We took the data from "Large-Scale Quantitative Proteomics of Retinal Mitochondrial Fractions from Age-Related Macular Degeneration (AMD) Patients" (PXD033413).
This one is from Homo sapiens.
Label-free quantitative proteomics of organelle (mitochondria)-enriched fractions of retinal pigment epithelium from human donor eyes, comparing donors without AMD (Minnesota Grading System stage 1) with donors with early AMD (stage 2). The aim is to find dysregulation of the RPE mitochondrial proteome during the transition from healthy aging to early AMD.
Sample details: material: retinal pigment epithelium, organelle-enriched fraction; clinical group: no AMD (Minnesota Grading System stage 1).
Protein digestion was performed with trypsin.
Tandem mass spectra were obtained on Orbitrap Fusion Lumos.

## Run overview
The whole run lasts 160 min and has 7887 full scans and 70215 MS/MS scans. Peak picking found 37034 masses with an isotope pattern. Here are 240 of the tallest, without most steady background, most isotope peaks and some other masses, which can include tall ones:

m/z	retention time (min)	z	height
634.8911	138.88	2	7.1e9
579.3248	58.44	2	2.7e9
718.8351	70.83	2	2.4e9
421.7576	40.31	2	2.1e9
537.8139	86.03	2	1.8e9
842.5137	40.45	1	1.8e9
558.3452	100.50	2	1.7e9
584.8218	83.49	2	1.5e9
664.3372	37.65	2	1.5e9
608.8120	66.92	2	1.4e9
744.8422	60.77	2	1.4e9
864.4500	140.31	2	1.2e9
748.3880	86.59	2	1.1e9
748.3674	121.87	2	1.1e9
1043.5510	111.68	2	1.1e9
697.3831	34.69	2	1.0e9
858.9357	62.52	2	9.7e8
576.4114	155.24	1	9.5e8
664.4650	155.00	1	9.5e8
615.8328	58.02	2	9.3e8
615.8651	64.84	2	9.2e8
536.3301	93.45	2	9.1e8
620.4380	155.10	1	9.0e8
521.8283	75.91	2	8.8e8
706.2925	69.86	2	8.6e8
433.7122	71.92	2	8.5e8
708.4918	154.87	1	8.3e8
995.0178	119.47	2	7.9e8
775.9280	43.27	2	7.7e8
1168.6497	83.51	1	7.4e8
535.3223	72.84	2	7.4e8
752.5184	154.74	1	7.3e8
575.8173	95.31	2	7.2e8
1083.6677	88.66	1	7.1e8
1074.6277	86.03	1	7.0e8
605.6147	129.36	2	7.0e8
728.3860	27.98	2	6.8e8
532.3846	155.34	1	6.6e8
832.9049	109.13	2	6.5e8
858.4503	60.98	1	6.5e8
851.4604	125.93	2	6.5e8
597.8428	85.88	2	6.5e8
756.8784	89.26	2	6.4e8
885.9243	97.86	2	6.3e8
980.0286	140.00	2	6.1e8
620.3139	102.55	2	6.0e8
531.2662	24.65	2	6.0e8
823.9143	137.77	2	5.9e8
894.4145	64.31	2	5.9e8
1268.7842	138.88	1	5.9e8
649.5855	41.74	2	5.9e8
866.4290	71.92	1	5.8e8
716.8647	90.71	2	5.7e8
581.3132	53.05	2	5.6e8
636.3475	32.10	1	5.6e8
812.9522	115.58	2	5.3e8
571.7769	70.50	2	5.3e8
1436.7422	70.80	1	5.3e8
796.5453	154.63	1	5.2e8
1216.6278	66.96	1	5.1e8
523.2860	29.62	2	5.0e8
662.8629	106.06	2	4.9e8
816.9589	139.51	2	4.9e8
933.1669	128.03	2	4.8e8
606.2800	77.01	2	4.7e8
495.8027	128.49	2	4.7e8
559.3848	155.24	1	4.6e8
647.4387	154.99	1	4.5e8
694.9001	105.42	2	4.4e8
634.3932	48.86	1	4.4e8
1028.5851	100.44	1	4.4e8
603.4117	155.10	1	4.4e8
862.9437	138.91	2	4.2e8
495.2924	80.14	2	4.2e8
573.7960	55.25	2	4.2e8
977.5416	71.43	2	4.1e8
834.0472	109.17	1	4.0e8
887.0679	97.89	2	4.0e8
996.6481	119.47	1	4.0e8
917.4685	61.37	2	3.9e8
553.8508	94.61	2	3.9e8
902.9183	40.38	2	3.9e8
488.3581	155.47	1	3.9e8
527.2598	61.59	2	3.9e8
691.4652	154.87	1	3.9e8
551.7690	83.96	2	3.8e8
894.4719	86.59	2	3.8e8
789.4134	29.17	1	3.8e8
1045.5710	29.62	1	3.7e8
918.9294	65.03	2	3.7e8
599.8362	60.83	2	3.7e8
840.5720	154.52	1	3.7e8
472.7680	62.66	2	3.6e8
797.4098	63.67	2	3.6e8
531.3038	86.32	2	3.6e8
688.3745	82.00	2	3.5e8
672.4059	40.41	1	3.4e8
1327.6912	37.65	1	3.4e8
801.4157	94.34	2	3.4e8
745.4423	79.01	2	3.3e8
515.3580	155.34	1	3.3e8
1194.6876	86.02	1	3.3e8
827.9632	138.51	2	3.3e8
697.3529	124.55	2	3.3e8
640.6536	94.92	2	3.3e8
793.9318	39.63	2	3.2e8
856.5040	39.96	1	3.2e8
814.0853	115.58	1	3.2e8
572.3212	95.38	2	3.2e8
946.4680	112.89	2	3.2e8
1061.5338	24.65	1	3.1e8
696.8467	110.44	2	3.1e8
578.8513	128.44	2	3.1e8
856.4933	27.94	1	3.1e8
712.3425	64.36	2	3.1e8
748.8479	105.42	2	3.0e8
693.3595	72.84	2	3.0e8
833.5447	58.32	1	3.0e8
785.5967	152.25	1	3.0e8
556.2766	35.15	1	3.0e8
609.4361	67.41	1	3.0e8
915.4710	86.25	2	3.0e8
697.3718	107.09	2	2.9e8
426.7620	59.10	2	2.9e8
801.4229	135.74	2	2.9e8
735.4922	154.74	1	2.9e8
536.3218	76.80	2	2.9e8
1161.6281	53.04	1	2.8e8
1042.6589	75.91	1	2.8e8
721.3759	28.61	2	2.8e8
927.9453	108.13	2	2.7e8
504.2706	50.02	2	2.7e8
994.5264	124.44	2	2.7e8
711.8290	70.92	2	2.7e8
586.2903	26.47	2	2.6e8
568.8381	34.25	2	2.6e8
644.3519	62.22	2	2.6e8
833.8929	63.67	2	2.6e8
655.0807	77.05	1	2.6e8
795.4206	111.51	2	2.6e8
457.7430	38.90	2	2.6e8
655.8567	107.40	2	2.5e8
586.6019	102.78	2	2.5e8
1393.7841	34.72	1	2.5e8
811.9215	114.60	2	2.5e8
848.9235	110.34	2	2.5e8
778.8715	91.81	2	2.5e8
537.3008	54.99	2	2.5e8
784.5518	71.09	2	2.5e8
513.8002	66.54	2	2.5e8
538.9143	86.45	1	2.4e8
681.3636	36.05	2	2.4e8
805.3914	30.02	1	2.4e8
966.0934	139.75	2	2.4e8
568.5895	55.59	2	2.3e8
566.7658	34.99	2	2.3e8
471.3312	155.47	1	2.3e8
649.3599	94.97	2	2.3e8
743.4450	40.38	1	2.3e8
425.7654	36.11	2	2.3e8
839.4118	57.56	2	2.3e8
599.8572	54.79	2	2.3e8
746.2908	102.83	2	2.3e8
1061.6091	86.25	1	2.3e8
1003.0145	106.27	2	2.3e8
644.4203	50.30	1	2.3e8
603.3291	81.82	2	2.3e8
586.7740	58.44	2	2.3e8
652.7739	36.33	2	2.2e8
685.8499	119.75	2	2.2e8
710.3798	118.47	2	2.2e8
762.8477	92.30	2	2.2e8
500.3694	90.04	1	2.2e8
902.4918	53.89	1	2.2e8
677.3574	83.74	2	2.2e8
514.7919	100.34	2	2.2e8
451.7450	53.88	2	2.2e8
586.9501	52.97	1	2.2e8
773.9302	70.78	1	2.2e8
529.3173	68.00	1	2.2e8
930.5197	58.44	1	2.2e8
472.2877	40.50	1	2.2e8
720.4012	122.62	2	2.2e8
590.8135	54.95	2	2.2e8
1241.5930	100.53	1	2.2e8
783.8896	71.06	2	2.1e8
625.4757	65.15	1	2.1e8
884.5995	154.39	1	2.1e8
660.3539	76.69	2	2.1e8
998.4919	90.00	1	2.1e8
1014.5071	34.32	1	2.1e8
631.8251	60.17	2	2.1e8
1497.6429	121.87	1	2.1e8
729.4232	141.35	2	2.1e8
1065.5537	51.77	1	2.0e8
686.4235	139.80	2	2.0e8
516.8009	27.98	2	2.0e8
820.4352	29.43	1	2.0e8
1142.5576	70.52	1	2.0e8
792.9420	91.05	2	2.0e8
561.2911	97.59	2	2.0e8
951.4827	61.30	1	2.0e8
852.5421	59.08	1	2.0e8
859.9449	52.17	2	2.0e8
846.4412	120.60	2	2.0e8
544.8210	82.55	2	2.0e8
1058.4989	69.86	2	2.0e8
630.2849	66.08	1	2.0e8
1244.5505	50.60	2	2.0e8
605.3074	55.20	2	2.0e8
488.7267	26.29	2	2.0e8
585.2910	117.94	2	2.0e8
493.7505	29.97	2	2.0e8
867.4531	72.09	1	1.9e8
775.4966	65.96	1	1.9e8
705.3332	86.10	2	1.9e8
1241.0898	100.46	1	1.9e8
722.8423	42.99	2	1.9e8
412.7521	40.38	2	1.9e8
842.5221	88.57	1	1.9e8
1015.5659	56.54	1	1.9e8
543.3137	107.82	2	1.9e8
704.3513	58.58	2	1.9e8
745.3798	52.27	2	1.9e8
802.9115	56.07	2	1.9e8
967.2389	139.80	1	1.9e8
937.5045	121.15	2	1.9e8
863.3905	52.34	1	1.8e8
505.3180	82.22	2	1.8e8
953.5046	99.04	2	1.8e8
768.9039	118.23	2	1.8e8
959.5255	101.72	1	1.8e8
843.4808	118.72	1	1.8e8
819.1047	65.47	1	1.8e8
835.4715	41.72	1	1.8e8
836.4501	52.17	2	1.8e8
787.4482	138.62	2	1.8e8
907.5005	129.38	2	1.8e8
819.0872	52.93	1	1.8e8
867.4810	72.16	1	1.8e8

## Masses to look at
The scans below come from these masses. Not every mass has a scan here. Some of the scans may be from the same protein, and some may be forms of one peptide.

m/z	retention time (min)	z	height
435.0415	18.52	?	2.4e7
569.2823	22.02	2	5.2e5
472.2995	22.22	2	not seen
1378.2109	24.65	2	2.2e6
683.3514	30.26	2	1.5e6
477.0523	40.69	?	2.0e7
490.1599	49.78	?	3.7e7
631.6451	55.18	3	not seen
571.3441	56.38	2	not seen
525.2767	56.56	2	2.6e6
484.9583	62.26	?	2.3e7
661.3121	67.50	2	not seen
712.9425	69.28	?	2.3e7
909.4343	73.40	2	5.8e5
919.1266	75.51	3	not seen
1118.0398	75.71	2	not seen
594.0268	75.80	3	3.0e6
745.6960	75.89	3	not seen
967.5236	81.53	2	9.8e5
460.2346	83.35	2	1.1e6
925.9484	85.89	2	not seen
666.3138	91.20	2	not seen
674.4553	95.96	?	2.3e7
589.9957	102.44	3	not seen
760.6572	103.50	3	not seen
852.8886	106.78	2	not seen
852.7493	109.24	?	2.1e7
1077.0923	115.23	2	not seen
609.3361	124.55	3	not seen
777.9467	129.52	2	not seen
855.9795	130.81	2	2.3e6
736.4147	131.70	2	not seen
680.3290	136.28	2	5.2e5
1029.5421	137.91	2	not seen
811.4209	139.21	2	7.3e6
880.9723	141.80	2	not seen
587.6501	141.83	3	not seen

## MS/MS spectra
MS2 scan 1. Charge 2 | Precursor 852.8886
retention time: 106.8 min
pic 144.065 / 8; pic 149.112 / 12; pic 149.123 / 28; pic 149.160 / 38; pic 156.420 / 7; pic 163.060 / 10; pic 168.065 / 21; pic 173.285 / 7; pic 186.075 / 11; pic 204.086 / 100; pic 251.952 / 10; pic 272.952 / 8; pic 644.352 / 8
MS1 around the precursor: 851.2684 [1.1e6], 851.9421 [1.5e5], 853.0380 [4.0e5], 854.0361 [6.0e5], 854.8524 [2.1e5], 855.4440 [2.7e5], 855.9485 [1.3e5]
Fragment matches:
| m/z | ion |
|---|---|
| 644.352 | y7 |
Likeliest peptide: YTYMEEMLGNVAGAR [60%]; else other [40%]

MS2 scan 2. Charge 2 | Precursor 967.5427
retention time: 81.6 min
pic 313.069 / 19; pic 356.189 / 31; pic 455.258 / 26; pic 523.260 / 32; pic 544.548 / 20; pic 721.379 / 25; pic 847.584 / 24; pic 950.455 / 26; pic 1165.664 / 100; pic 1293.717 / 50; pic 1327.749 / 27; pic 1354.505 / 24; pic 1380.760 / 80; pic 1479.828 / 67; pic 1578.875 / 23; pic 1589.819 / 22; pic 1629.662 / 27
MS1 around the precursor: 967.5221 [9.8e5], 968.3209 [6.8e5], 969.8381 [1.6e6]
Fragment matches:
| m/z | ion |
|---|---|
| 356.189 | b4 |
| 455.258 | b5 |
| 1165.664 | y11 |
| 1293.717 | y13 |
| 1380.760 | y14 |
| 1479.828 | y15 |
| 1578.875 | y16 |
Likeliest peptide: ANVAVVSGAPLQGQLVARPS [90%]

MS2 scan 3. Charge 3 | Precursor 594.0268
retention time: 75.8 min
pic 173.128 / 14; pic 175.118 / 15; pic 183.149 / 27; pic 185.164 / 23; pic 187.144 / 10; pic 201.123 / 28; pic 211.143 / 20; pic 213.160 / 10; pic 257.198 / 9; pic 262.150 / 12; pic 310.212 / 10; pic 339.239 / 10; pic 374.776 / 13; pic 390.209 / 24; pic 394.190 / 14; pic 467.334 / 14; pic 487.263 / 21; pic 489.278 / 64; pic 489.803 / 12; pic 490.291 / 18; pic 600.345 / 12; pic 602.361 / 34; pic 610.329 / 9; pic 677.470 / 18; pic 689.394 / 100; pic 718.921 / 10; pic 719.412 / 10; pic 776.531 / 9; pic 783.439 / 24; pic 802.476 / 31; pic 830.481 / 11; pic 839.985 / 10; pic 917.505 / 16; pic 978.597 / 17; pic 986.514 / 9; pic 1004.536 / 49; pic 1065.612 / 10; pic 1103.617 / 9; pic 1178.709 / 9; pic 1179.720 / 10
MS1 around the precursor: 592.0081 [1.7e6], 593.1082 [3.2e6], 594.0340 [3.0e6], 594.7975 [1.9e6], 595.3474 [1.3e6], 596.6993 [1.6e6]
Fragment matches:
| m/z | ion |
|---|---|
| 173.128 | internal-LS-CO |
| 175.118 | y1 |
| 183.149 | internal-PL-CO |
| 185.164 | internal-LV-CO |
| 201.123 | internal-LS |
| 211.143 | internal-PL |
| 213.160 | internal-LV |
| 257.198 | b2 |
| 262.150 | y2 |
| 310.212 | internal-PLV |
| 339.239 | b6++ |
| 390.209 | y3 |
| 467.334 | b4 |
| 489.278 | y4 |
| 489.803 | b9++ |
| 602.361 | y5 |
| 677.470 | b6 |
| 689.394 | y6 |
| 776.531 | b7 |
| 802.476 | y7 |
| 917.505 | y8 |
| 978.597 | b9 |
| 1004.536 | y9 |
| 1178.709 | b11 |
| 1179.720 | b11 isotope |
Likeliest peptide: KKPLPLVSDLSLVQSR [99%]

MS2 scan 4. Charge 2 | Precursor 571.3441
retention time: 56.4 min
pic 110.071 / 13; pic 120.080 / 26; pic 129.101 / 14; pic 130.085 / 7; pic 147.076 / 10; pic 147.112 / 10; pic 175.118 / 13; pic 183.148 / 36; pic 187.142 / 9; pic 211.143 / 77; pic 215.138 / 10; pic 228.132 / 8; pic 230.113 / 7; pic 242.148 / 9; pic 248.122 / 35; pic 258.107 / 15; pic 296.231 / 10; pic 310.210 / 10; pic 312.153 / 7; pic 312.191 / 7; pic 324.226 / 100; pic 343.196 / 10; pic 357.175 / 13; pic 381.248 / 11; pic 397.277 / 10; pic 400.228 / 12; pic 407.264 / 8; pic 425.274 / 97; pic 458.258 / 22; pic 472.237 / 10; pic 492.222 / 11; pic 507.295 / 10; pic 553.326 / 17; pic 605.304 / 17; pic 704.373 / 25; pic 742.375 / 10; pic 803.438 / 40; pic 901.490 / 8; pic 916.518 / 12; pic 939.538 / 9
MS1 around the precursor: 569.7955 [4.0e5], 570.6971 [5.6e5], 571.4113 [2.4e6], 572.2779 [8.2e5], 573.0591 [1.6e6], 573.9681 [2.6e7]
Fragment matches:
| m/z | ion |
|---|---|
| 129.101 | y1-H2O |
| 130.085 | y1-NH3 |
| 147.112 | y1 |
| 310.210 | b3 |
| 381.248 | b7-H2O++ |
| 492.222 | y4 |
| 605.304 | y5 |
| 704.373 | y6 |
Likeliest peptide: VPLKVIESEK [90%]

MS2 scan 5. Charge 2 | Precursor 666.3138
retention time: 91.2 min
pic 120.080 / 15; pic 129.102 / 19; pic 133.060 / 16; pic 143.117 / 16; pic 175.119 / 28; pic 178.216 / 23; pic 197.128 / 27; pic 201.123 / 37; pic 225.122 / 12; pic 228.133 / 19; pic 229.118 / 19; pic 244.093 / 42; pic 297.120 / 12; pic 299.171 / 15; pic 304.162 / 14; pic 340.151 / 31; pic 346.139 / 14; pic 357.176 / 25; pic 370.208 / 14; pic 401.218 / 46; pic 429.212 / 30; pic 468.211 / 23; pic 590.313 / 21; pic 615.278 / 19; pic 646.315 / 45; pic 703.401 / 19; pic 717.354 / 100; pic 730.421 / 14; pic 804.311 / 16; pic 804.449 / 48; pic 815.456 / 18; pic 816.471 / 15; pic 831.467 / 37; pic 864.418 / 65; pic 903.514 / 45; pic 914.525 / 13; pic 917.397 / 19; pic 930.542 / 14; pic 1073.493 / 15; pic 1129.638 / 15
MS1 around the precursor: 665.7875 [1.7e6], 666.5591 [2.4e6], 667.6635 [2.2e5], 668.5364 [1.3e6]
Fragment matches:
| m/z | ion |
|---|---|
| 120.080 | Imm-F |
| 175.119 | y1 |
| 197.128 | a2 |
| 225.122 | b2 |
| 304.162 | y2 |
| 340.151 | b3 |
| 357.176 | internal-IDQ |
| 468.211 | b4 |
| 615.278 | b5 |
| 646.315 | y5 |
| 717.354 | y6 |
| 864.418 | y7 |
Likeliest peptide: [Gln->pyro-Glu]-QIDQFANEVER [99%]

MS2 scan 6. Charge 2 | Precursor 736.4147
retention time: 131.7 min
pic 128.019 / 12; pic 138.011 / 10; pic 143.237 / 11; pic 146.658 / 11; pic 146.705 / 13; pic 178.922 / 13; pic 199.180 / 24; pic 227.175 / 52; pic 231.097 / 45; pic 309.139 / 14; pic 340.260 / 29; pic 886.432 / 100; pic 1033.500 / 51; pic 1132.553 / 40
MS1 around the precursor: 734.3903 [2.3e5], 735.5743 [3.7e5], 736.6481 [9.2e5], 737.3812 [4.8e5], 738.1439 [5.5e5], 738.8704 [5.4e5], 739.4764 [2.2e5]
Fragment matches:
| m/z | ion |
|---|---|
| 199.180 | a2 |
| 227.175 | b2 |
| 340.260 | b3 |
| 886.432 | y7 |
| 1033.500 | y8 |
Likeliest peptide: LLIVFPHFC[Carbamidomethyl]LGR [90%]

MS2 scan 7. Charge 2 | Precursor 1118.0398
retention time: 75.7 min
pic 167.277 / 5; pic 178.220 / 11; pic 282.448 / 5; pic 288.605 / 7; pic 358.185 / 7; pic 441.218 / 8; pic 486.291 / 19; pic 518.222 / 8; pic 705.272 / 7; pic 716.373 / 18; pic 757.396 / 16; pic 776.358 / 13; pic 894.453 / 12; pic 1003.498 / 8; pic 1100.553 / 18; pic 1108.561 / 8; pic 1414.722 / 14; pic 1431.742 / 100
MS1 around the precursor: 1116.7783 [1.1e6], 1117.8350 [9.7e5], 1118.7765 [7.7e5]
Fragment matches:
| m/z | ion |
|---|---|
| 705.272 | b6 |
| 716.373 | y13++ |
| 757.396 | y7 |
| 894.453 | y8 |
| 1414.722 | y13-NH3 |
| 1431.742 | y13 |
Likeliest peptide: FGC[Carbamidomethyl]PWGVPPETIHPGNVQSR [60%]; else other [40%]

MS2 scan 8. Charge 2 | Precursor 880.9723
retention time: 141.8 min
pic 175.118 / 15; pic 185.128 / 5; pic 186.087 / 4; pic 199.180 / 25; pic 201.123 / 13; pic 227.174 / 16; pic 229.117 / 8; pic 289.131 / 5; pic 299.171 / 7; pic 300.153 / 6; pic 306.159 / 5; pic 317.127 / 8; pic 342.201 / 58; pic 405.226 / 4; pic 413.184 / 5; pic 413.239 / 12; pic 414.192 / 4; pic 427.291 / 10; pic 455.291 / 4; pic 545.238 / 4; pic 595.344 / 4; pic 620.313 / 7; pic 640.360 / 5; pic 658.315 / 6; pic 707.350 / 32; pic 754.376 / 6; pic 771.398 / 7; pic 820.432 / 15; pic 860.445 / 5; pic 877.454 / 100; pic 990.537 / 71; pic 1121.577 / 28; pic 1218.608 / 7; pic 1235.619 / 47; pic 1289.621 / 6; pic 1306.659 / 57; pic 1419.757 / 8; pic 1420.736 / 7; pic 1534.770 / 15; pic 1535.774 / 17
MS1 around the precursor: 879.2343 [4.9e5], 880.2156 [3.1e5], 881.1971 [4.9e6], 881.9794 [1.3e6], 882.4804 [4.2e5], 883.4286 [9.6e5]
Fragment matches:
| m/z | ion |
|---|---|
| 175.118 | y1 |
| 185.128 | internal-IA |
| 186.087 | internal-AN |
| 199.180 | a2 |
| 201.123 | internal-LS |
| 227.174 | b2 |
| 229.117 | internal-LD |
| 289.131 | y2-NH3 |
| 299.171 | internal-IAN |
| 300.153 | internal-DIA |
| 306.159 | y2 |
| 317.127 | internal-ANM |
| 342.201 | b3 |
| 405.226 | y3 |
| 413.239 | internal-LDIA |
| 620.313 | y5 |
| 640.360 | b6 |
| 707.350 | y6 |
| 754.376 | b7-NH3 |
| 771.398 | b7 |
| 820.432 | y7 |
| 877.454 | y8 |
| 990.537 | y9 |
| 1121.577 | y10 |
| 1235.619 | y11 |
| 1289.621 | y12-NH3 |
| 1306.659 | y12 |
| 1534.770 | y14 |
| 1535.774 | y14 isotope |
Likeliest peptide: ILDIANMLGLSNTVMR [99%]

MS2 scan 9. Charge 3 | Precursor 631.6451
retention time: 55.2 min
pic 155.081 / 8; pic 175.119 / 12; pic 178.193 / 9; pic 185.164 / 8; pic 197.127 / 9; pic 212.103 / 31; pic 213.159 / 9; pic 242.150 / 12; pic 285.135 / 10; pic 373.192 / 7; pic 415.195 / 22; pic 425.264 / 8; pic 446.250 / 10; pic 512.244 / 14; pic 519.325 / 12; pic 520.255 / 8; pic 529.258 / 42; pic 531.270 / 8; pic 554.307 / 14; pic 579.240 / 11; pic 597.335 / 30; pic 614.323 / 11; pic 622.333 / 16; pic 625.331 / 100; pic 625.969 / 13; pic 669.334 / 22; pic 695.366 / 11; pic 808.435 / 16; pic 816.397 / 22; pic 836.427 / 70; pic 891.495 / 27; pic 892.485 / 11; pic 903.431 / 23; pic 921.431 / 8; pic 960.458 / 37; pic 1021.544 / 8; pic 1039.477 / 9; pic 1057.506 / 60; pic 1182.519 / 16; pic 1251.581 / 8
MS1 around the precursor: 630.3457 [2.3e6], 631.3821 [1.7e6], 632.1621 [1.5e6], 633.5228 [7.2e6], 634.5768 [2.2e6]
Fragment matches:
| m/z | ion |
|---|---|
| 155.081 | internal-PG |
| 175.119 | y1 |
| 212.103 | internal-PN |
| 415.195 | b3 |
| 425.264 | y3 |
| 512.244 | b4 |
| 520.255 | y9-H2O++ |
| 529.258 | y9++ |
| 554.307 | y4 |
| 597.335 | a5 |
| 625.331 | b5 |
| 625.969 | p-NH3+++ |
| 669.334 | y5 |
| 808.435 | a7 |
| 816.397 | y6 |
| 836.427 | b7 |
| 903.431 | y7 |
| 960.458 | y8 |
| 1057.506 | y9 |
| 1251.581 | y11-NH3 |
Likeliest peptide: REEPLPNPGSFDELHR [99%]

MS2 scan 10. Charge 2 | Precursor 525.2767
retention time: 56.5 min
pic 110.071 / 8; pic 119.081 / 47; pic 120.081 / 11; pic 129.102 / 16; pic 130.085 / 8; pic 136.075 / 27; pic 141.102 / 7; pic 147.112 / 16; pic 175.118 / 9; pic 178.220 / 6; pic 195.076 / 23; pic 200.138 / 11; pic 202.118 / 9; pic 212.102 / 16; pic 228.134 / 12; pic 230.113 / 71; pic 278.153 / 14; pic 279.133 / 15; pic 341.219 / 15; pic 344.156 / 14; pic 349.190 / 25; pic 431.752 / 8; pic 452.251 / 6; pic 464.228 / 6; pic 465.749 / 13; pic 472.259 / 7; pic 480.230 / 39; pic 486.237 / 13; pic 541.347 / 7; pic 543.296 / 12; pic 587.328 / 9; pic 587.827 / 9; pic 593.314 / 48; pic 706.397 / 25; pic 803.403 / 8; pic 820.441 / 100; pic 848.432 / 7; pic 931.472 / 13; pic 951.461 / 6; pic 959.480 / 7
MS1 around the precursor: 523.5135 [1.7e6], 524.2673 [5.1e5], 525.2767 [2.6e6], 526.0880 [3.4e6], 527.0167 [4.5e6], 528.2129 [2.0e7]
Fragment matches:
| m/z | ion |
|---|---|
| 129.102 | y1-H2O |
| 130.085 | y1-NH3 |
| 147.112 | y1 |
| 200.138 | internal-NI-CO |
| 202.118 | a2 |
| 212.102 | b2-H2O |
| 228.134 | internal-NI |
| 230.113 | b2 |
| 278.153 | y2 |
| 341.219 | internal-NII |
| 344.156 | b3 |
| 349.190 | y3 |
| 472.259 | internal-NIIM |
| 480.230 | y4 |
| 593.314 | y5 |
| 706.397 | y6 |
| 820.441 | y7 |
| 931.472 | y8-NH3 |
Likeliest peptide: TQNIIMAMK [99%]

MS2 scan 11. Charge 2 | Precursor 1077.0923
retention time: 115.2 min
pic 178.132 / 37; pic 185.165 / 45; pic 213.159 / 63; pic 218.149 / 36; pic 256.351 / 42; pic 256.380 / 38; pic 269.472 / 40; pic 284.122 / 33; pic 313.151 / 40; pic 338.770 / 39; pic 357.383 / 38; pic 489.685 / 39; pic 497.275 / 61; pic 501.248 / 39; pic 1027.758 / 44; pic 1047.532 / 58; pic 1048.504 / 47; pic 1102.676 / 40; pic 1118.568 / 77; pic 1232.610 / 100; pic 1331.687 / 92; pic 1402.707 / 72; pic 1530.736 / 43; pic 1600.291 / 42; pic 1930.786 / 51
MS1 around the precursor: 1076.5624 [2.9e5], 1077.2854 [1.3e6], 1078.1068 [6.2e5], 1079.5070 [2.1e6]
Fragment matches:
| m/z | ion |
|---|---|
| 185.165 | a2 |
| 213.159 | b2 |
| 218.149 | y2 |
| 313.151 | internal-PNT |
| 497.275 | internal-PNTLA |
| 1047.532 | y10 |
| 1118.568 | y11 |
| 1232.610 | y12 |
| 1331.687 | y13 |
| 1402.707 | y14 |
Likeliest peptide: LVIPNTLAVNAAQDSTDLVAK [90%]

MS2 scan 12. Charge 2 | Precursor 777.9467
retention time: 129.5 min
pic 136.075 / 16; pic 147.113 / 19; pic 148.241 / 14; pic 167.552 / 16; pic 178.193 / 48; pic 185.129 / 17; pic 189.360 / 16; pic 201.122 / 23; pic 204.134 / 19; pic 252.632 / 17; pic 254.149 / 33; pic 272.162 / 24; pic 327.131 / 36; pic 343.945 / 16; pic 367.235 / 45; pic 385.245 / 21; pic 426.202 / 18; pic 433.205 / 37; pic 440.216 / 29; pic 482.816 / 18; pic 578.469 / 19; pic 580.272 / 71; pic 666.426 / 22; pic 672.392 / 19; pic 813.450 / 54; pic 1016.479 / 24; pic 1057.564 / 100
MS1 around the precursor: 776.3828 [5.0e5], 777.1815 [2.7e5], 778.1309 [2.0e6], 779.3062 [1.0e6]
Fragment matches:
| m/z | ion |
|---|---|
| 147.113 | y1 |
| 185.129 | b2 |
| 254.149 | b3-H2O |
| 272.162 | b3 |
| 367.235 | b4-H2O |
| 385.245 | b4 |
| 440.216 | internal-PQDV |
| 813.450 | y7 |
| 1057.564 | y9 |
Likeliest peptide: LASLLPFPQDVINK [90%]

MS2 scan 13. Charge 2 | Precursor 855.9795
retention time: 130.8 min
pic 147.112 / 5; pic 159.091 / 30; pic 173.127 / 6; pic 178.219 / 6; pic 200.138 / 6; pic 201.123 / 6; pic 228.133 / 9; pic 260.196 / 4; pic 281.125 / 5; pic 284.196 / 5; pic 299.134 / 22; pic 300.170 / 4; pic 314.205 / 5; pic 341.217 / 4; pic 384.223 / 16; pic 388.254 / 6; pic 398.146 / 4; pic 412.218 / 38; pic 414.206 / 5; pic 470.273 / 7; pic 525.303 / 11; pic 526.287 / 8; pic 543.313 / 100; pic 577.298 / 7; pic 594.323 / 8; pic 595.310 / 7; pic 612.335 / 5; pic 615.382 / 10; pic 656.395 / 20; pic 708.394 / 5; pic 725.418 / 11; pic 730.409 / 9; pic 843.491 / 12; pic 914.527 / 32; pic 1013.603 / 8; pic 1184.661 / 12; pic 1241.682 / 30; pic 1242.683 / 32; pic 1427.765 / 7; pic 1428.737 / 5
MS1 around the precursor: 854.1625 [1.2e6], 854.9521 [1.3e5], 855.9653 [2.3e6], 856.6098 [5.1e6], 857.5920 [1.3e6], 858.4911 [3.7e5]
Fragment matches:
| m/z | ion |
|---|---|
| 147.112 | y1 |
| 159.091 | Imm-W |
| 260.196 | y2 |
| 284.196 | b3 |
| 388.254 | y3 |
| 470.273 | b4 |
| 612.335 | y12-H2O++ |
| 615.382 | y5 |
| 730.409 | y6 |
| 843.491 | y7 |
| 914.527 | y8 |
| 1013.603 | y9 |
| 1184.661 | y11 |
| 1241.682 | y12 |
| 1242.683 | y12 isotope |
| 1427.765 | y13 |
Likeliest peptide: LGIWGGNVALDNLQIK [99%]

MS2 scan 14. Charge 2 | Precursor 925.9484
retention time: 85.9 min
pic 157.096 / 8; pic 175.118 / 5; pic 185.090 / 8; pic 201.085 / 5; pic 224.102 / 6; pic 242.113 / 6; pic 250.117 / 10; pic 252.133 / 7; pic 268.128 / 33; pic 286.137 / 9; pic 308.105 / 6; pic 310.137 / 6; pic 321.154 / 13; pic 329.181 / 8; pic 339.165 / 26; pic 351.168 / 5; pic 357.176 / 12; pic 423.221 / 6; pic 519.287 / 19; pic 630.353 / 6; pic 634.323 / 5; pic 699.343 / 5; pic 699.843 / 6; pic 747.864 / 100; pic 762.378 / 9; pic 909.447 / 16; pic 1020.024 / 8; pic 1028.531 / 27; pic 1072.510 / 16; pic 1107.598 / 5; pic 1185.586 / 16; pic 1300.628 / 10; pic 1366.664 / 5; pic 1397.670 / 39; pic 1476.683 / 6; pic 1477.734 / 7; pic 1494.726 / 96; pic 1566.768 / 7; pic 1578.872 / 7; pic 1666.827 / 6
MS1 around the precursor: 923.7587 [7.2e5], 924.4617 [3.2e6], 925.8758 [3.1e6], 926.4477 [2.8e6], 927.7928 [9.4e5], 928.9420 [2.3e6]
Fragment matches:
| m/z | ion |
|---|---|
| 157.096 | a2 |
| 175.118 | y1 |
| 185.090 | b2 |
| 268.128 | b3-H2O |
| 286.137 | b3 |
| 329.181 | a4 |
| 339.165 | b4-H2O |
| 357.176 | b4 |
| 519.287 | y5 |
| 634.323 | y6 |
| 699.343 | y12++ |
| 699.843 | y12++ isotope |
| 747.864 | y13++ |
| 762.378 | y7 |
| 909.447 | y8 |
| 1072.510 | y9 |
| 1185.586 | y10 |
| 1300.628 | y11 |
| 1397.670 | y12 |
| 1476.683 | b14 |
| 1494.726 | y13 |
| 1666.827 | y15 |
Likeliest peptide: SPTAPPDLYFQDSGLSR [99%]

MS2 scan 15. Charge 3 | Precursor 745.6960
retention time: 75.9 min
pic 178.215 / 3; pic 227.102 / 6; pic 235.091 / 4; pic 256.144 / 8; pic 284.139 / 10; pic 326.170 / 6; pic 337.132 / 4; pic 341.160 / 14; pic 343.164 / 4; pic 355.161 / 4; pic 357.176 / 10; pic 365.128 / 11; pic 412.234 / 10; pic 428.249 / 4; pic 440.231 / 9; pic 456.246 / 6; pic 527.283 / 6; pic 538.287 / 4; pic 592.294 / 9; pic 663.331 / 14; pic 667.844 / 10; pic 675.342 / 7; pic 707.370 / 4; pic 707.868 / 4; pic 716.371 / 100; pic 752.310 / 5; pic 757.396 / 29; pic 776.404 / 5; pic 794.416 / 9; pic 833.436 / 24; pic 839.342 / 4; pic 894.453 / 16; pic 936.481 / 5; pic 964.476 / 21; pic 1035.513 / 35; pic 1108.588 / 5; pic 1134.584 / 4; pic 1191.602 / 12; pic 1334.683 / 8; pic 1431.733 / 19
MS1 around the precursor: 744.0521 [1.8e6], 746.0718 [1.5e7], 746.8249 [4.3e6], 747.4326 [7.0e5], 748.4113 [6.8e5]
Fragment matches:
| m/z | ion |
|---|---|
| 227.102 | internal-PE |
| 256.144 | internal-PW-CO |
| 284.139 | internal-PW |
| 337.132 | a3 |
| 341.160 | internal-PWG |
| 365.128 | b3 |
| 440.231 | internal-PWGV |
| 538.287 | internal-PPETI |
| 667.844 | y12++ |
| 675.342 | internal-PPETIH |
| 707.370 | y13-H2O++ |
| 707.868 | y13-H2O++ isotope |
| 716.371 | y13++ |
| 757.396 | y7 |
| 794.416 | y15++ |
| 894.453 | y8 |
| 1108.588 | y10 |
| 1334.683 | y12 |
| 1431.733 | y13 |
Likeliest peptide: FGC[Carbamidomethyl]PWGVPPETIHPGNVQSR [90%]

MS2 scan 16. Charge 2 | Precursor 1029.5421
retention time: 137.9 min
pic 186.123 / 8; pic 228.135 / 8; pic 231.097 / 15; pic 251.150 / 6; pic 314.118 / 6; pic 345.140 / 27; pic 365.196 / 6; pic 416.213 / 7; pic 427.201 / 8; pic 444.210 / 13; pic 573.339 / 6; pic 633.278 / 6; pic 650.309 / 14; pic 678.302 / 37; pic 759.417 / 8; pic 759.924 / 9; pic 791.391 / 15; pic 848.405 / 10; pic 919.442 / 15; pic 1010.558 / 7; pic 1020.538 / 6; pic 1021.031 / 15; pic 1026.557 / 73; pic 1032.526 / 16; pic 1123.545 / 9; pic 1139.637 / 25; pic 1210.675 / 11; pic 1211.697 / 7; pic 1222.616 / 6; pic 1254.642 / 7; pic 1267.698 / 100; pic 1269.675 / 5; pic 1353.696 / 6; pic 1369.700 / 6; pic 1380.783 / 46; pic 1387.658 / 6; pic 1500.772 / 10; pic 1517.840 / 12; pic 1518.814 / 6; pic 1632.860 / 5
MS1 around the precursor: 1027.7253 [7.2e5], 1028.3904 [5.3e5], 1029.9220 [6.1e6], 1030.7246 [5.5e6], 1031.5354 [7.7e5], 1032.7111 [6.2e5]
Fragment matches:
| m/z | ion |
|---|---|
| 228.135 | internal-LN |
| 251.150 | internal-HL |
| 314.118 | b3 |
| 365.196 | internal-LNH |
| 427.201 | b4 |
| 573.339 | y5 |
| 650.309 | a6 |
| 678.302 | b6 |
| 759.417 | y14++ |
| 759.924 | y14++ isotope |
| 791.391 | b7 |
| 848.405 | b8 |
| 919.442 | b9 |
| 1020.538 | p-H2O++ |
| 1021.031 | p-NH3++ |
| 1026.557 | y9 |
| 1032.526 | b10 |
| 1139.637 | y10 |
| 1210.675 | y11 |
| 1267.698 | y12 |
| 1380.783 | y13 |
| 1517.840 | y14 |
Likeliest peptide: C[Pyro-carbamidomethyl]AVLNHLGALPNIELTSPR [70%]; else other [30%]

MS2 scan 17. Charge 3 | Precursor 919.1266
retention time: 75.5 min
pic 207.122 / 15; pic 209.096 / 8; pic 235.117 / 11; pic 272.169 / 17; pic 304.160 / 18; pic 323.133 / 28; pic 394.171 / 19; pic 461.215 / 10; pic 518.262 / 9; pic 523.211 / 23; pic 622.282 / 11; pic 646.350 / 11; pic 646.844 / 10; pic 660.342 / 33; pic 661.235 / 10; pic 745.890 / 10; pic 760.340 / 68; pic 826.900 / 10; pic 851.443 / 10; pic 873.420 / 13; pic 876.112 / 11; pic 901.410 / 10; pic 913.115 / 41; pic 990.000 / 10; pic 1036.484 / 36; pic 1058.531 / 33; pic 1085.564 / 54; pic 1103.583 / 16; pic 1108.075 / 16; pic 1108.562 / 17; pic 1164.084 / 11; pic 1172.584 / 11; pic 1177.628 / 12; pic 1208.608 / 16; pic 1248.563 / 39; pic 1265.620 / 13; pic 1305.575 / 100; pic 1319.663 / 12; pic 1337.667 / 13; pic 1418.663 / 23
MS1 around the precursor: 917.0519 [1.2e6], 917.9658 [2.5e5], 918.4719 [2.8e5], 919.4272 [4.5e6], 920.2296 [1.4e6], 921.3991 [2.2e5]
Fragment matches:
| m/z | ion |
|---|---|
| 207.122 | internal-PH-CO |
| 235.117 | internal-PH |
| 304.160 | y2 |
| 323.133 | b3-H2O |
| 394.171 | b4-H2O |
| 523.211 | b5-H2O |
| 622.282 | b6-H2O |
| 660.342 | b12-H2O++ |
| 745.890 | b14-NH3++ |
| 760.340 | y6 |
| 826.900 | y14++ |
| 851.443 | b16-H2O++ |
| 873.420 | y7 |
| 913.115 | p-H2O+++ |
| 990.000 | b18-NH3++ |
| 1036.484 | y8 |
| 1058.531 | y18++ |
| 1085.564 | b10-H2O |
| 1103.583 | b10 |
| 1108.075 | y19++ |
| 1164.084 | y20-NH3++ |
| 1172.584 | y20++ |
| 1248.563 | y10 |
| 1305.575 | y11 |
| 1319.663 | b12-H2O |
| 1337.667 | b12 |
| 1418.663 | y12 |
Likeliest peptide: EPNAEVPRPIPHIGPDYIPTEEER [90%]

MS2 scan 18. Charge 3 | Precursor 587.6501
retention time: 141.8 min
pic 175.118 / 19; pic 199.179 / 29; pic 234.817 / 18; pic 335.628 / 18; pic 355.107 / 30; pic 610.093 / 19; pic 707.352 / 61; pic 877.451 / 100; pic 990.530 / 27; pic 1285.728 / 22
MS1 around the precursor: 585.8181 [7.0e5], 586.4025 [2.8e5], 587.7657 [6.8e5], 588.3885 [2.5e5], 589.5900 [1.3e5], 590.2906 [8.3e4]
The same neutral mass as scan 8, at another charge and at about the same time. Recurring here: that scan's y1, y6, y8 and y9.
Fragment matches:
| m/z | ion |
|---|---|
| 175.118 | y1 |
| 199.179 | a2 |
| 707.352 | y6 |
| 877.451 | y8 |
| 990.530 | y9 |
Likeliest peptide: ILDIANMLGLSNTVMR [90%]

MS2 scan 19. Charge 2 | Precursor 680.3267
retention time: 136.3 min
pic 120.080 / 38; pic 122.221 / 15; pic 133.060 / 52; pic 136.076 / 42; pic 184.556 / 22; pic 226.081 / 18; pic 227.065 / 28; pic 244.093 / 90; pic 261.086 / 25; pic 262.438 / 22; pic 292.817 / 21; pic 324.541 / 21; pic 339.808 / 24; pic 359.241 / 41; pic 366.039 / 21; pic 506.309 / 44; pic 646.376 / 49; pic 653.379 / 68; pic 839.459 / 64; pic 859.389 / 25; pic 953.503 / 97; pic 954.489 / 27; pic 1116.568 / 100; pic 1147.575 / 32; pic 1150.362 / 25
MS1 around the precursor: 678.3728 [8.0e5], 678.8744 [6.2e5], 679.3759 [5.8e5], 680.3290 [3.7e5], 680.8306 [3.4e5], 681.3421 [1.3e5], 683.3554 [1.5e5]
Fragment matches:
| m/z | ion |
|---|---|
| 120.080 | Imm-F |
| 136.076 | Imm-Y |
| 226.081 | b2-H2O |
| 227.065 | b2-NH3 |
| 244.093 | b2 |
| 359.241 | y3 |
| 506.309 | y4 |
| 653.379 | y5 |
| 839.459 | y6 |
| 953.503 | y7 |
| 1116.568 | y8 |
Likeliest peptide: DQYNWFFLAR [99%]

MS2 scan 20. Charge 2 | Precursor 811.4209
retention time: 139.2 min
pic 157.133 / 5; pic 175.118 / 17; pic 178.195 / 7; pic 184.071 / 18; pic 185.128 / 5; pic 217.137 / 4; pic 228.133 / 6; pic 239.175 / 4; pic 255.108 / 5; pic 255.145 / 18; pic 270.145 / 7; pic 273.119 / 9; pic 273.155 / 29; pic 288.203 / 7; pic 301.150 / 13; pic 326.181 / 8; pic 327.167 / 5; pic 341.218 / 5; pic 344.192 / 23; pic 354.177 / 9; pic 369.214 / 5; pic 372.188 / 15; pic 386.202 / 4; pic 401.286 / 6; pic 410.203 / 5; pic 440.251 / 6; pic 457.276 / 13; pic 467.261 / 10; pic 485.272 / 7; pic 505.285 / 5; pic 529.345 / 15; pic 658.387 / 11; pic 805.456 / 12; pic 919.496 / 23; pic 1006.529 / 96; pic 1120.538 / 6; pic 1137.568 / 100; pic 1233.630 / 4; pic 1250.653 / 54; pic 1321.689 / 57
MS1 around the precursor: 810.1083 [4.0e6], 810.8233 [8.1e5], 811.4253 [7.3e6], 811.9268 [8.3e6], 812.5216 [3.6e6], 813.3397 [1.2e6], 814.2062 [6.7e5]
Fragment matches:
| m/z | ion |
|---|---|
| 157.133 | internal-AL-CO |
| 175.118 | y1 |
| 184.071 | b3-H2O |
| 185.128 | internal-AL |
| 228.133 | internal-GVA |
| 273.155 | a4 |
| 288.203 | y2 |
| 301.150 | b4 |
| 341.218 | internal-GVAL |
| 344.192 | a5 |
| 354.177 | b5-H2O |
| 372.188 | b5 |
| 401.286 | y3 |
| 457.276 | a6 |
| 467.261 | b6-H2O |
| 485.272 | b6 |
| 529.345 | y4 |
| 658.387 | y5 |
| 805.456 | y6 |
| 919.496 | y7 |
| 1006.529 | y8 |
| 1120.538 | y9-NH3 |
| 1137.568 | y9 |
| 1233.630 | y10-NH3 |
| 1250.653 | y10 |
| 1321.689 | y11 |
Likeliest peptide: GSGVALMSNFEQLLR [99%]

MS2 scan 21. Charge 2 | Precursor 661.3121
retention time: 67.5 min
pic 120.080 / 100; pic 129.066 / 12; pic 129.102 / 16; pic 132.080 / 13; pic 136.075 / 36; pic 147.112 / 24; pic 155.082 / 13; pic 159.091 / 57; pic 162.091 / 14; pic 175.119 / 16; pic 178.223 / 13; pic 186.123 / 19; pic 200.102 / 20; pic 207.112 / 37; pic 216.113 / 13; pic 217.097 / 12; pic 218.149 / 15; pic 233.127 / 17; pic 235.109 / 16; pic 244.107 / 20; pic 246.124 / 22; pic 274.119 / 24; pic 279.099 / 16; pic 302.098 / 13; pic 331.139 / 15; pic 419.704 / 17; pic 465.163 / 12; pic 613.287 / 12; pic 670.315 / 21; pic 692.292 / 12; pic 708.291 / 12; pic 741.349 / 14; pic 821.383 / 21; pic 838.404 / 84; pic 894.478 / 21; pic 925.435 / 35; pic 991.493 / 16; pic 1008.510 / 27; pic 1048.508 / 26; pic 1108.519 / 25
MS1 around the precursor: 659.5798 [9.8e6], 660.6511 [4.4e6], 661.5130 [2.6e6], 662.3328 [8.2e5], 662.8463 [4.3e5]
Fragment matches:
| m/z | ion |
|---|---|
| 159.091 | Imm-W |
| 175.119 | y1 |
| 246.124 | a2 |
| 274.119 | b2 |
| 331.139 | b3 |
| 708.291 | y6 |
| 821.383 | y7 |
| 991.493 | y9 |
| 1048.508 | y10 |
Likeliest peptide: SWGGILSDM[Oxidation]SPR [90%]
Likely interfering peptide: FSGWYDADLSPAGHEEAK, 3+, precursor 660.63. Ions: y1 147.112, y2 218.149, b2 235.109, y6 670.315, y7 741.349, y8 838.404, y9 925.435

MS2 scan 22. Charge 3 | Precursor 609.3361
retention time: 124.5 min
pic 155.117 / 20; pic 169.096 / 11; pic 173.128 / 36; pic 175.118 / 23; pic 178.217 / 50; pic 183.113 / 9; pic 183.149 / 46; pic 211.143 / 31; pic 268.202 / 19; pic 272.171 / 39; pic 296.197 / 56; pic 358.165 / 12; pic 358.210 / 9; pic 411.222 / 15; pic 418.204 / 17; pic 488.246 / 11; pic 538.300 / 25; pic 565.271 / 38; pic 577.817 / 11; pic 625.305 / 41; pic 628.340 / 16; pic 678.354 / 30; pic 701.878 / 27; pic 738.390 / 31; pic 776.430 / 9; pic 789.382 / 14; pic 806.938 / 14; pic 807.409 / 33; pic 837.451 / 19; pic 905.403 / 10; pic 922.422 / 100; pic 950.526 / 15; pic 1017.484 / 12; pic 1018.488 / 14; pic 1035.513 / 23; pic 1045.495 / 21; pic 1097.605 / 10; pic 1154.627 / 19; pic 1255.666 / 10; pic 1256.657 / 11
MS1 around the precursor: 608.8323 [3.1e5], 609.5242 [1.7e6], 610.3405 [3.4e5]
Fragment matches:
| m/z | ion |
|---|---|
| 175.118 | y1 |
| 272.171 | y2 |
| 358.210 | internal-PLF |
| 488.246 | y4 |
| 538.300 | y14+++ |
| 577.817 | y10++ |
| 625.305 | y5 |
| 628.340 | y11++ |
| 701.878 | y12++ |
| 738.390 | y6 |
| 806.938 | y14++ |
| 837.451 | y7 |
| 950.526 | y8 |
| 1097.605 | y9 |
| 1154.627 | y10 |
| 1255.666 | y11 |
Likeliest peptide: AAAPLFTGFLVLHSEPR [99%]

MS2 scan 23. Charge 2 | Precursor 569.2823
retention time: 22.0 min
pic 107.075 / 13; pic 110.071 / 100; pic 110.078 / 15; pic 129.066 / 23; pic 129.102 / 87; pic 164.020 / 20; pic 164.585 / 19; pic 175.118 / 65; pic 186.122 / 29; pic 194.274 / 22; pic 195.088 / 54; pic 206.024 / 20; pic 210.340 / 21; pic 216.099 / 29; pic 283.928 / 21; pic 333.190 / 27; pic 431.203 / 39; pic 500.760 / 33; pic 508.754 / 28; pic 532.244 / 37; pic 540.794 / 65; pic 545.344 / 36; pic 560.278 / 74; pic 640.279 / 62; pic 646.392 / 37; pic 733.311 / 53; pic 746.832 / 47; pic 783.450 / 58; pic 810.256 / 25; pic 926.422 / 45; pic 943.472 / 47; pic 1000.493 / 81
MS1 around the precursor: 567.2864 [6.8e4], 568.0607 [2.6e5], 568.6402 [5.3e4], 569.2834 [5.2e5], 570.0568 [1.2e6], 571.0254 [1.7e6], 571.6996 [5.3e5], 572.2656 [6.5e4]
Fragment matches:
| m/z | ion |
|---|---|
| 110.071 | Imm-H |
| 175.118 | y1 |
| 195.088 | b2 |
| 333.190 | y3 |
| 500.760 | y9++ |
| 545.344 | y5 |
| 560.278 | p-H2O++ |
| 646.392 | y6 |
| 783.450 | y7 |
| 943.472 | y8 |
| 1000.493 | y9 |
Likeliest peptide: HGC[Carbamidomethyl]HTVIASR [99%]

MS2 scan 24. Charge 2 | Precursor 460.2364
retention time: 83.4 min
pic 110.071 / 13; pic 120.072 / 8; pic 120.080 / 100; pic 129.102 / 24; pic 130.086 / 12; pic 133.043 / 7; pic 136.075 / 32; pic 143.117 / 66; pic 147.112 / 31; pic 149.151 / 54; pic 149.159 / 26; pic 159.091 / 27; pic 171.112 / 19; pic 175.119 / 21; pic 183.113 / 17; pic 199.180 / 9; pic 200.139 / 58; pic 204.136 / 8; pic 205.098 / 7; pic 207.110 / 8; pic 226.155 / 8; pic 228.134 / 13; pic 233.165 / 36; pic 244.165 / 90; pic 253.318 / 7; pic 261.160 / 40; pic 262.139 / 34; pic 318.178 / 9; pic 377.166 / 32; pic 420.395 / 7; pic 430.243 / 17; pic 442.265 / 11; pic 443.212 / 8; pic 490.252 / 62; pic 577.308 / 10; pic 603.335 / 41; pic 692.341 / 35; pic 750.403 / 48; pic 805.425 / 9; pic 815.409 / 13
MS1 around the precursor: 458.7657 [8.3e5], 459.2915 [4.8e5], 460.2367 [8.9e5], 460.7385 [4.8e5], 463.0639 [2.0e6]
Fragment matches:
| m/z | ion |
|---|---|
| 120.080 | Imm-F |
| 129.102 | y1-H2O |
| 130.086 | y1-NH3 |
| 147.112 | y1 |
| 159.091 | Imm-W |
| 200.139 | a2 |
| 226.155 | y2-H2O |
| 228.134 | b2 |
| 244.165 | y2 |
| 430.243 | y3 |
| 577.308 | y4 |
| 692.341 | y5 |
| 805.425 | y6 |
Likeliest peptide: NLDFWPK [99%]
Likely interfering peptide: GLFIIDDK, 2+, precursor 460.76. Ions: b2 171.112, y2 262.139, b3 318.178, y3 377.166, y4 490.252, y5 603.335, y6 750.403

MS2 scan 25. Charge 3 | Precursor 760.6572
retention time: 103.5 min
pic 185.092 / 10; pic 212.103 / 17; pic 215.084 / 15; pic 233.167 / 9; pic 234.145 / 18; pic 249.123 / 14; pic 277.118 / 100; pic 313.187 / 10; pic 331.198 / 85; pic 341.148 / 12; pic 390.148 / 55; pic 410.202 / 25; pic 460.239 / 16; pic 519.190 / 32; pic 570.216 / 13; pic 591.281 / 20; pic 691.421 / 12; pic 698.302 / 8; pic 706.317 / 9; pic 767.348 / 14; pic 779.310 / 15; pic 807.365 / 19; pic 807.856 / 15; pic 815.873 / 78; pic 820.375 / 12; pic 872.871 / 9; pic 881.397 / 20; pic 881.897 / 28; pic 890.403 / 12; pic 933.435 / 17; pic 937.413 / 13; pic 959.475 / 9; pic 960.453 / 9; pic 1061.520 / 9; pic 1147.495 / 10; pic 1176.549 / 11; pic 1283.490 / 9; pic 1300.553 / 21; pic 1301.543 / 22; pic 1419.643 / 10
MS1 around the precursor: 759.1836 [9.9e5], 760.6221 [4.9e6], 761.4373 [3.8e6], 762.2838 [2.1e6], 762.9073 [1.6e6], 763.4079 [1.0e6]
Fragment matches: nothing assigned
Likeliest peptide: none found

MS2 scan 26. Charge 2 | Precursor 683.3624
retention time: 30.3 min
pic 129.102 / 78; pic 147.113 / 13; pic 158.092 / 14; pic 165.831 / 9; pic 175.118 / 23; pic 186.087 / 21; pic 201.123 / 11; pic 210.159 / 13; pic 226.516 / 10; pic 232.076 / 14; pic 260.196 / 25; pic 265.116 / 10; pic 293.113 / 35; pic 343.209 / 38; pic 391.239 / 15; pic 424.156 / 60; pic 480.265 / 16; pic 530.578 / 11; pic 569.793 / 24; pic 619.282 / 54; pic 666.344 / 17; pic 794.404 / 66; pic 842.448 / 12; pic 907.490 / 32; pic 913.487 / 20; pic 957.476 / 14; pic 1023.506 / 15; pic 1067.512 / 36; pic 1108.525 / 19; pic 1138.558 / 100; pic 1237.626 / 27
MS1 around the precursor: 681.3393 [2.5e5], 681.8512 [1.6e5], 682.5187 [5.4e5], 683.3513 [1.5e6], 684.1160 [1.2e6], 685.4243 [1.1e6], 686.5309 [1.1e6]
Fragment matches:
| m/z | ion |
|---|---|
| 158.092 | y1-NH3 |
| 175.118 | y1 |
| 210.159 | b2-H2O |
| 232.076 | internal-AC[Carbamidomethyl] |
| 343.209 | y3 |
| 480.265 | y4 |
| 666.344 | y5 |
| 794.404 | y7 |
| 907.490 | y8 |
| 1023.506 | b9 |
| 1067.512 | y9 |
| 1138.558 | y10 |
| 1237.626 | y11 |
Likeliest peptide: KVAC[Carbamidomethyl]IGAWHPAR [99%]

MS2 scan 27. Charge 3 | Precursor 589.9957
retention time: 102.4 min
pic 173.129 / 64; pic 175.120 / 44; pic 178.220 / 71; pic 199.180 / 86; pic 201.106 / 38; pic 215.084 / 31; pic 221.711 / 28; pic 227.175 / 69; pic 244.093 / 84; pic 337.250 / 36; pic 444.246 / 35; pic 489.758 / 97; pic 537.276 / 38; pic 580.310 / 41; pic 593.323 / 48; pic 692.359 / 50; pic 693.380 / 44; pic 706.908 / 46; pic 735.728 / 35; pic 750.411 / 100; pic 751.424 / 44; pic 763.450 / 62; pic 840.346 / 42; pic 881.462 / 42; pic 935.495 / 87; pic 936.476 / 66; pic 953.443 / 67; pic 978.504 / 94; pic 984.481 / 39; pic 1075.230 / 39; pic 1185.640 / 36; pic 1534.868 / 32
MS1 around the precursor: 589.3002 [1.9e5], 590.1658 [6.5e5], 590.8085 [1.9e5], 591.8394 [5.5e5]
Fragment matches:
| m/z | ion |
|---|---|
| 175.120 | y1 |
| 244.093 | b2 |
| 580.310 | y4 |
| 593.323 | y9++ |
| 935.495 | y7 |
| 1185.640 | y9 |
Likeliest peptide: DQLLLLHNQLLYER [90%]

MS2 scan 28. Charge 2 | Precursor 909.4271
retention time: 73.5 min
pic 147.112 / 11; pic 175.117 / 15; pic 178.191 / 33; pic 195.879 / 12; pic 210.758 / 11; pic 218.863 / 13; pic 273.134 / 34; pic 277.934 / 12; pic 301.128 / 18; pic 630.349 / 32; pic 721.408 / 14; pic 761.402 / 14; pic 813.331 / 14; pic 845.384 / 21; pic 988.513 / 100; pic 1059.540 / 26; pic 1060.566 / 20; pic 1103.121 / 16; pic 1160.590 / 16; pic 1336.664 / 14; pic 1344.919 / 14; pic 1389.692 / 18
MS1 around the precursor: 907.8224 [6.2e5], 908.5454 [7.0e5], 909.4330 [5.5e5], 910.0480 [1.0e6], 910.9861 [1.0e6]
Fragment matches:
| m/z | ion |
|---|---|
| 147.112 | y1 |
| 273.134 | a2 |
| 301.128 | b2 |
| 988.513 | y9 |
| 1059.540 | y10 |
| 1160.590 | y11 |
Likeliest peptide: NWQDNTAPMGNDTILK [90%]

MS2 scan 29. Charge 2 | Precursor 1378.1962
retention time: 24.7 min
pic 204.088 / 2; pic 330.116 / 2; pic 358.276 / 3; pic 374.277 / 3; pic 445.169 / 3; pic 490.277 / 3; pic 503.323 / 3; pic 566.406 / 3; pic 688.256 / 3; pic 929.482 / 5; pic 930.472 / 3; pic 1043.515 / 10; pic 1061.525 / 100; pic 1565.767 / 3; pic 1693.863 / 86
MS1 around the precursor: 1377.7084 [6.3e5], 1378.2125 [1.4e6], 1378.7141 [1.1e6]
Fragment matches: nothing assigned
Likeliest peptide: unassigned

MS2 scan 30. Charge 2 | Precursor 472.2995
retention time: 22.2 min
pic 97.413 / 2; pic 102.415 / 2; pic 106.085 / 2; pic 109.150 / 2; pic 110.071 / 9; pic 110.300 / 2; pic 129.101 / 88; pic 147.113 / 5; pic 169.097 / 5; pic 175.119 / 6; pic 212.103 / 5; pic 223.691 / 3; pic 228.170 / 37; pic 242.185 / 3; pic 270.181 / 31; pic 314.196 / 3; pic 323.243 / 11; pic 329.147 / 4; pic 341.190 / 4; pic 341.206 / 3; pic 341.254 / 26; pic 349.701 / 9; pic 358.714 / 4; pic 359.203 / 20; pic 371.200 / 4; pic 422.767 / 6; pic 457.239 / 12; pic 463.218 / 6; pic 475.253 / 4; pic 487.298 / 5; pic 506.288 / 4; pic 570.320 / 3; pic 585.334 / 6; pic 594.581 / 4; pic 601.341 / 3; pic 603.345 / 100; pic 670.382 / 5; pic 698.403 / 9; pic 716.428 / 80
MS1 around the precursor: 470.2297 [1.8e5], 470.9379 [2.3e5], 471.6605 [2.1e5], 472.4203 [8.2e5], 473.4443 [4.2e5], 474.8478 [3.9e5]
Fragment matches:
| m/z | ion |
|---|---|
| 129.101 | y1-H2O |
| 147.113 | y1 |
| 228.170 | b2 |
| 242.185 | internal-KL |
| 323.243 | b3-H2O |
| 329.147 | internal-PSGS |
| 341.254 | b3 |
| 358.714 | y7++ |
| 422.767 | y8++ |
| 457.239 | internal-PSGSK |
| 506.288 | y5 |
| 585.334 | y6-H2O |
| 603.345 | y6 |
| 716.428 | y7 |
Likeliest peptide: VKLPSGSKK [85%]; else other [15%]

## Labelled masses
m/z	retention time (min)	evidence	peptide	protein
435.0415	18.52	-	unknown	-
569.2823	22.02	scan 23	HGC[Carbamidomethyl]HTVIASR	DECR2
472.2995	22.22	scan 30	VKLPSGSKK	-
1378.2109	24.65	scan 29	unknown	-
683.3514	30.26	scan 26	KVAC[Carbamidomethyl]IGAWHPAR	RPL3 (or a close relative)
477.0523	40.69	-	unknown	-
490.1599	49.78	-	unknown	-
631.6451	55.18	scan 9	REEPLPNPGSFDELHR	TOMM40L
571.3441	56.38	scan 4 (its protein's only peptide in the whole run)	VPLKVIESEK	FMN1 (rests on one peptide)
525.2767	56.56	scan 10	TQNIIMAMK	UNC13B
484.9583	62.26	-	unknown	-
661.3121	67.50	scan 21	SWGGILSDM[Oxidation]SPR	ABCA4
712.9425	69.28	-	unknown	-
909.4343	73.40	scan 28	NWQDNTAPMGNDTILK	AHR
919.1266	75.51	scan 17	EPNAEVPRPIPHIGPDYIPTEEER	OCIAD1
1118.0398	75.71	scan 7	FGC[Carbamidomethyl]PWGVPPETIHPGNVQSR (uncertain)	MAN2A1, if the peptide is right
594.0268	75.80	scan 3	KKPLPLVSDLSLVQSR	UNC13B
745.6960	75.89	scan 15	FGC[Carbamidomethyl]PWGVPPETIHPGNVQSR	MAN2A1
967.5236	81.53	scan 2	ANVAVVSGAPLQGQLVARPS	SDCBP
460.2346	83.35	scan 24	NLDFWPK	UNC13B
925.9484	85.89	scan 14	SPTAPPDLYFQDSGLSR	ABHD2
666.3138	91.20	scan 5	[Gln->pyro-Glu]-QIDQFANEVER	BDH2
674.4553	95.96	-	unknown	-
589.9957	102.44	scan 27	DQLLLLHNQLLYER	TSC1
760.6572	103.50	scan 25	unknown	-
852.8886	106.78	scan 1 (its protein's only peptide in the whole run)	YTYMEEMLGNVAGAR (uncertain)	CRNKL1, if the peptide is right (rests on one peptide)
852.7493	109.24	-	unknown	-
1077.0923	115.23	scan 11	LVIPNTLAVNAAQDSTDLVAK	TCP1
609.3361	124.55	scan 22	AAAPLFTGFLVLHSEPR	MROH1
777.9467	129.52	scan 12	LASLLPFPQDVINK	AHR
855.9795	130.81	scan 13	LGIWGGNVALDNLQIK	VPS13C
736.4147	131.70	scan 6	LLIVFPHFC[Carbamidomethyl]LGR	ABCA4
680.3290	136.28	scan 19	DQYNWFFLAR	C1GALT1C1
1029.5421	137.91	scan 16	C[Pyro-carbamidomethyl]AVLNHLGALPNIELTSPR (uncertain)	ABHD2, if the peptide is right
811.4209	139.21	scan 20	GSGVALMSNFEQLLR	TMEM38A
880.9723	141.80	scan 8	ILDIANMLGLSNTVMR	GOSR2
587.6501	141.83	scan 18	ILDIANMLGLSNTVMR	GOSR2

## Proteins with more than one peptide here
- Scans 3, 10 and 24: 3 peptides of Protein unc-13 homolog B (UNC13B, O14795). These scans cover residues 422-437, 544-552 and 964-970 of its 1591 residues.
- Scans 6 and 21: 2 peptides of Retinal-specific phospholipid-transporting ATPase ABCA4 (ABCA4, P78363). These scans cover residues 272-283 and 1832-1843 of its 2273 residues.
- Scans 12 and 28: 2 peptides of Aryl hydrocarbon receptor (AHR, P35869). These scans cover residues 50-63 and 495-510 of its 848 residues.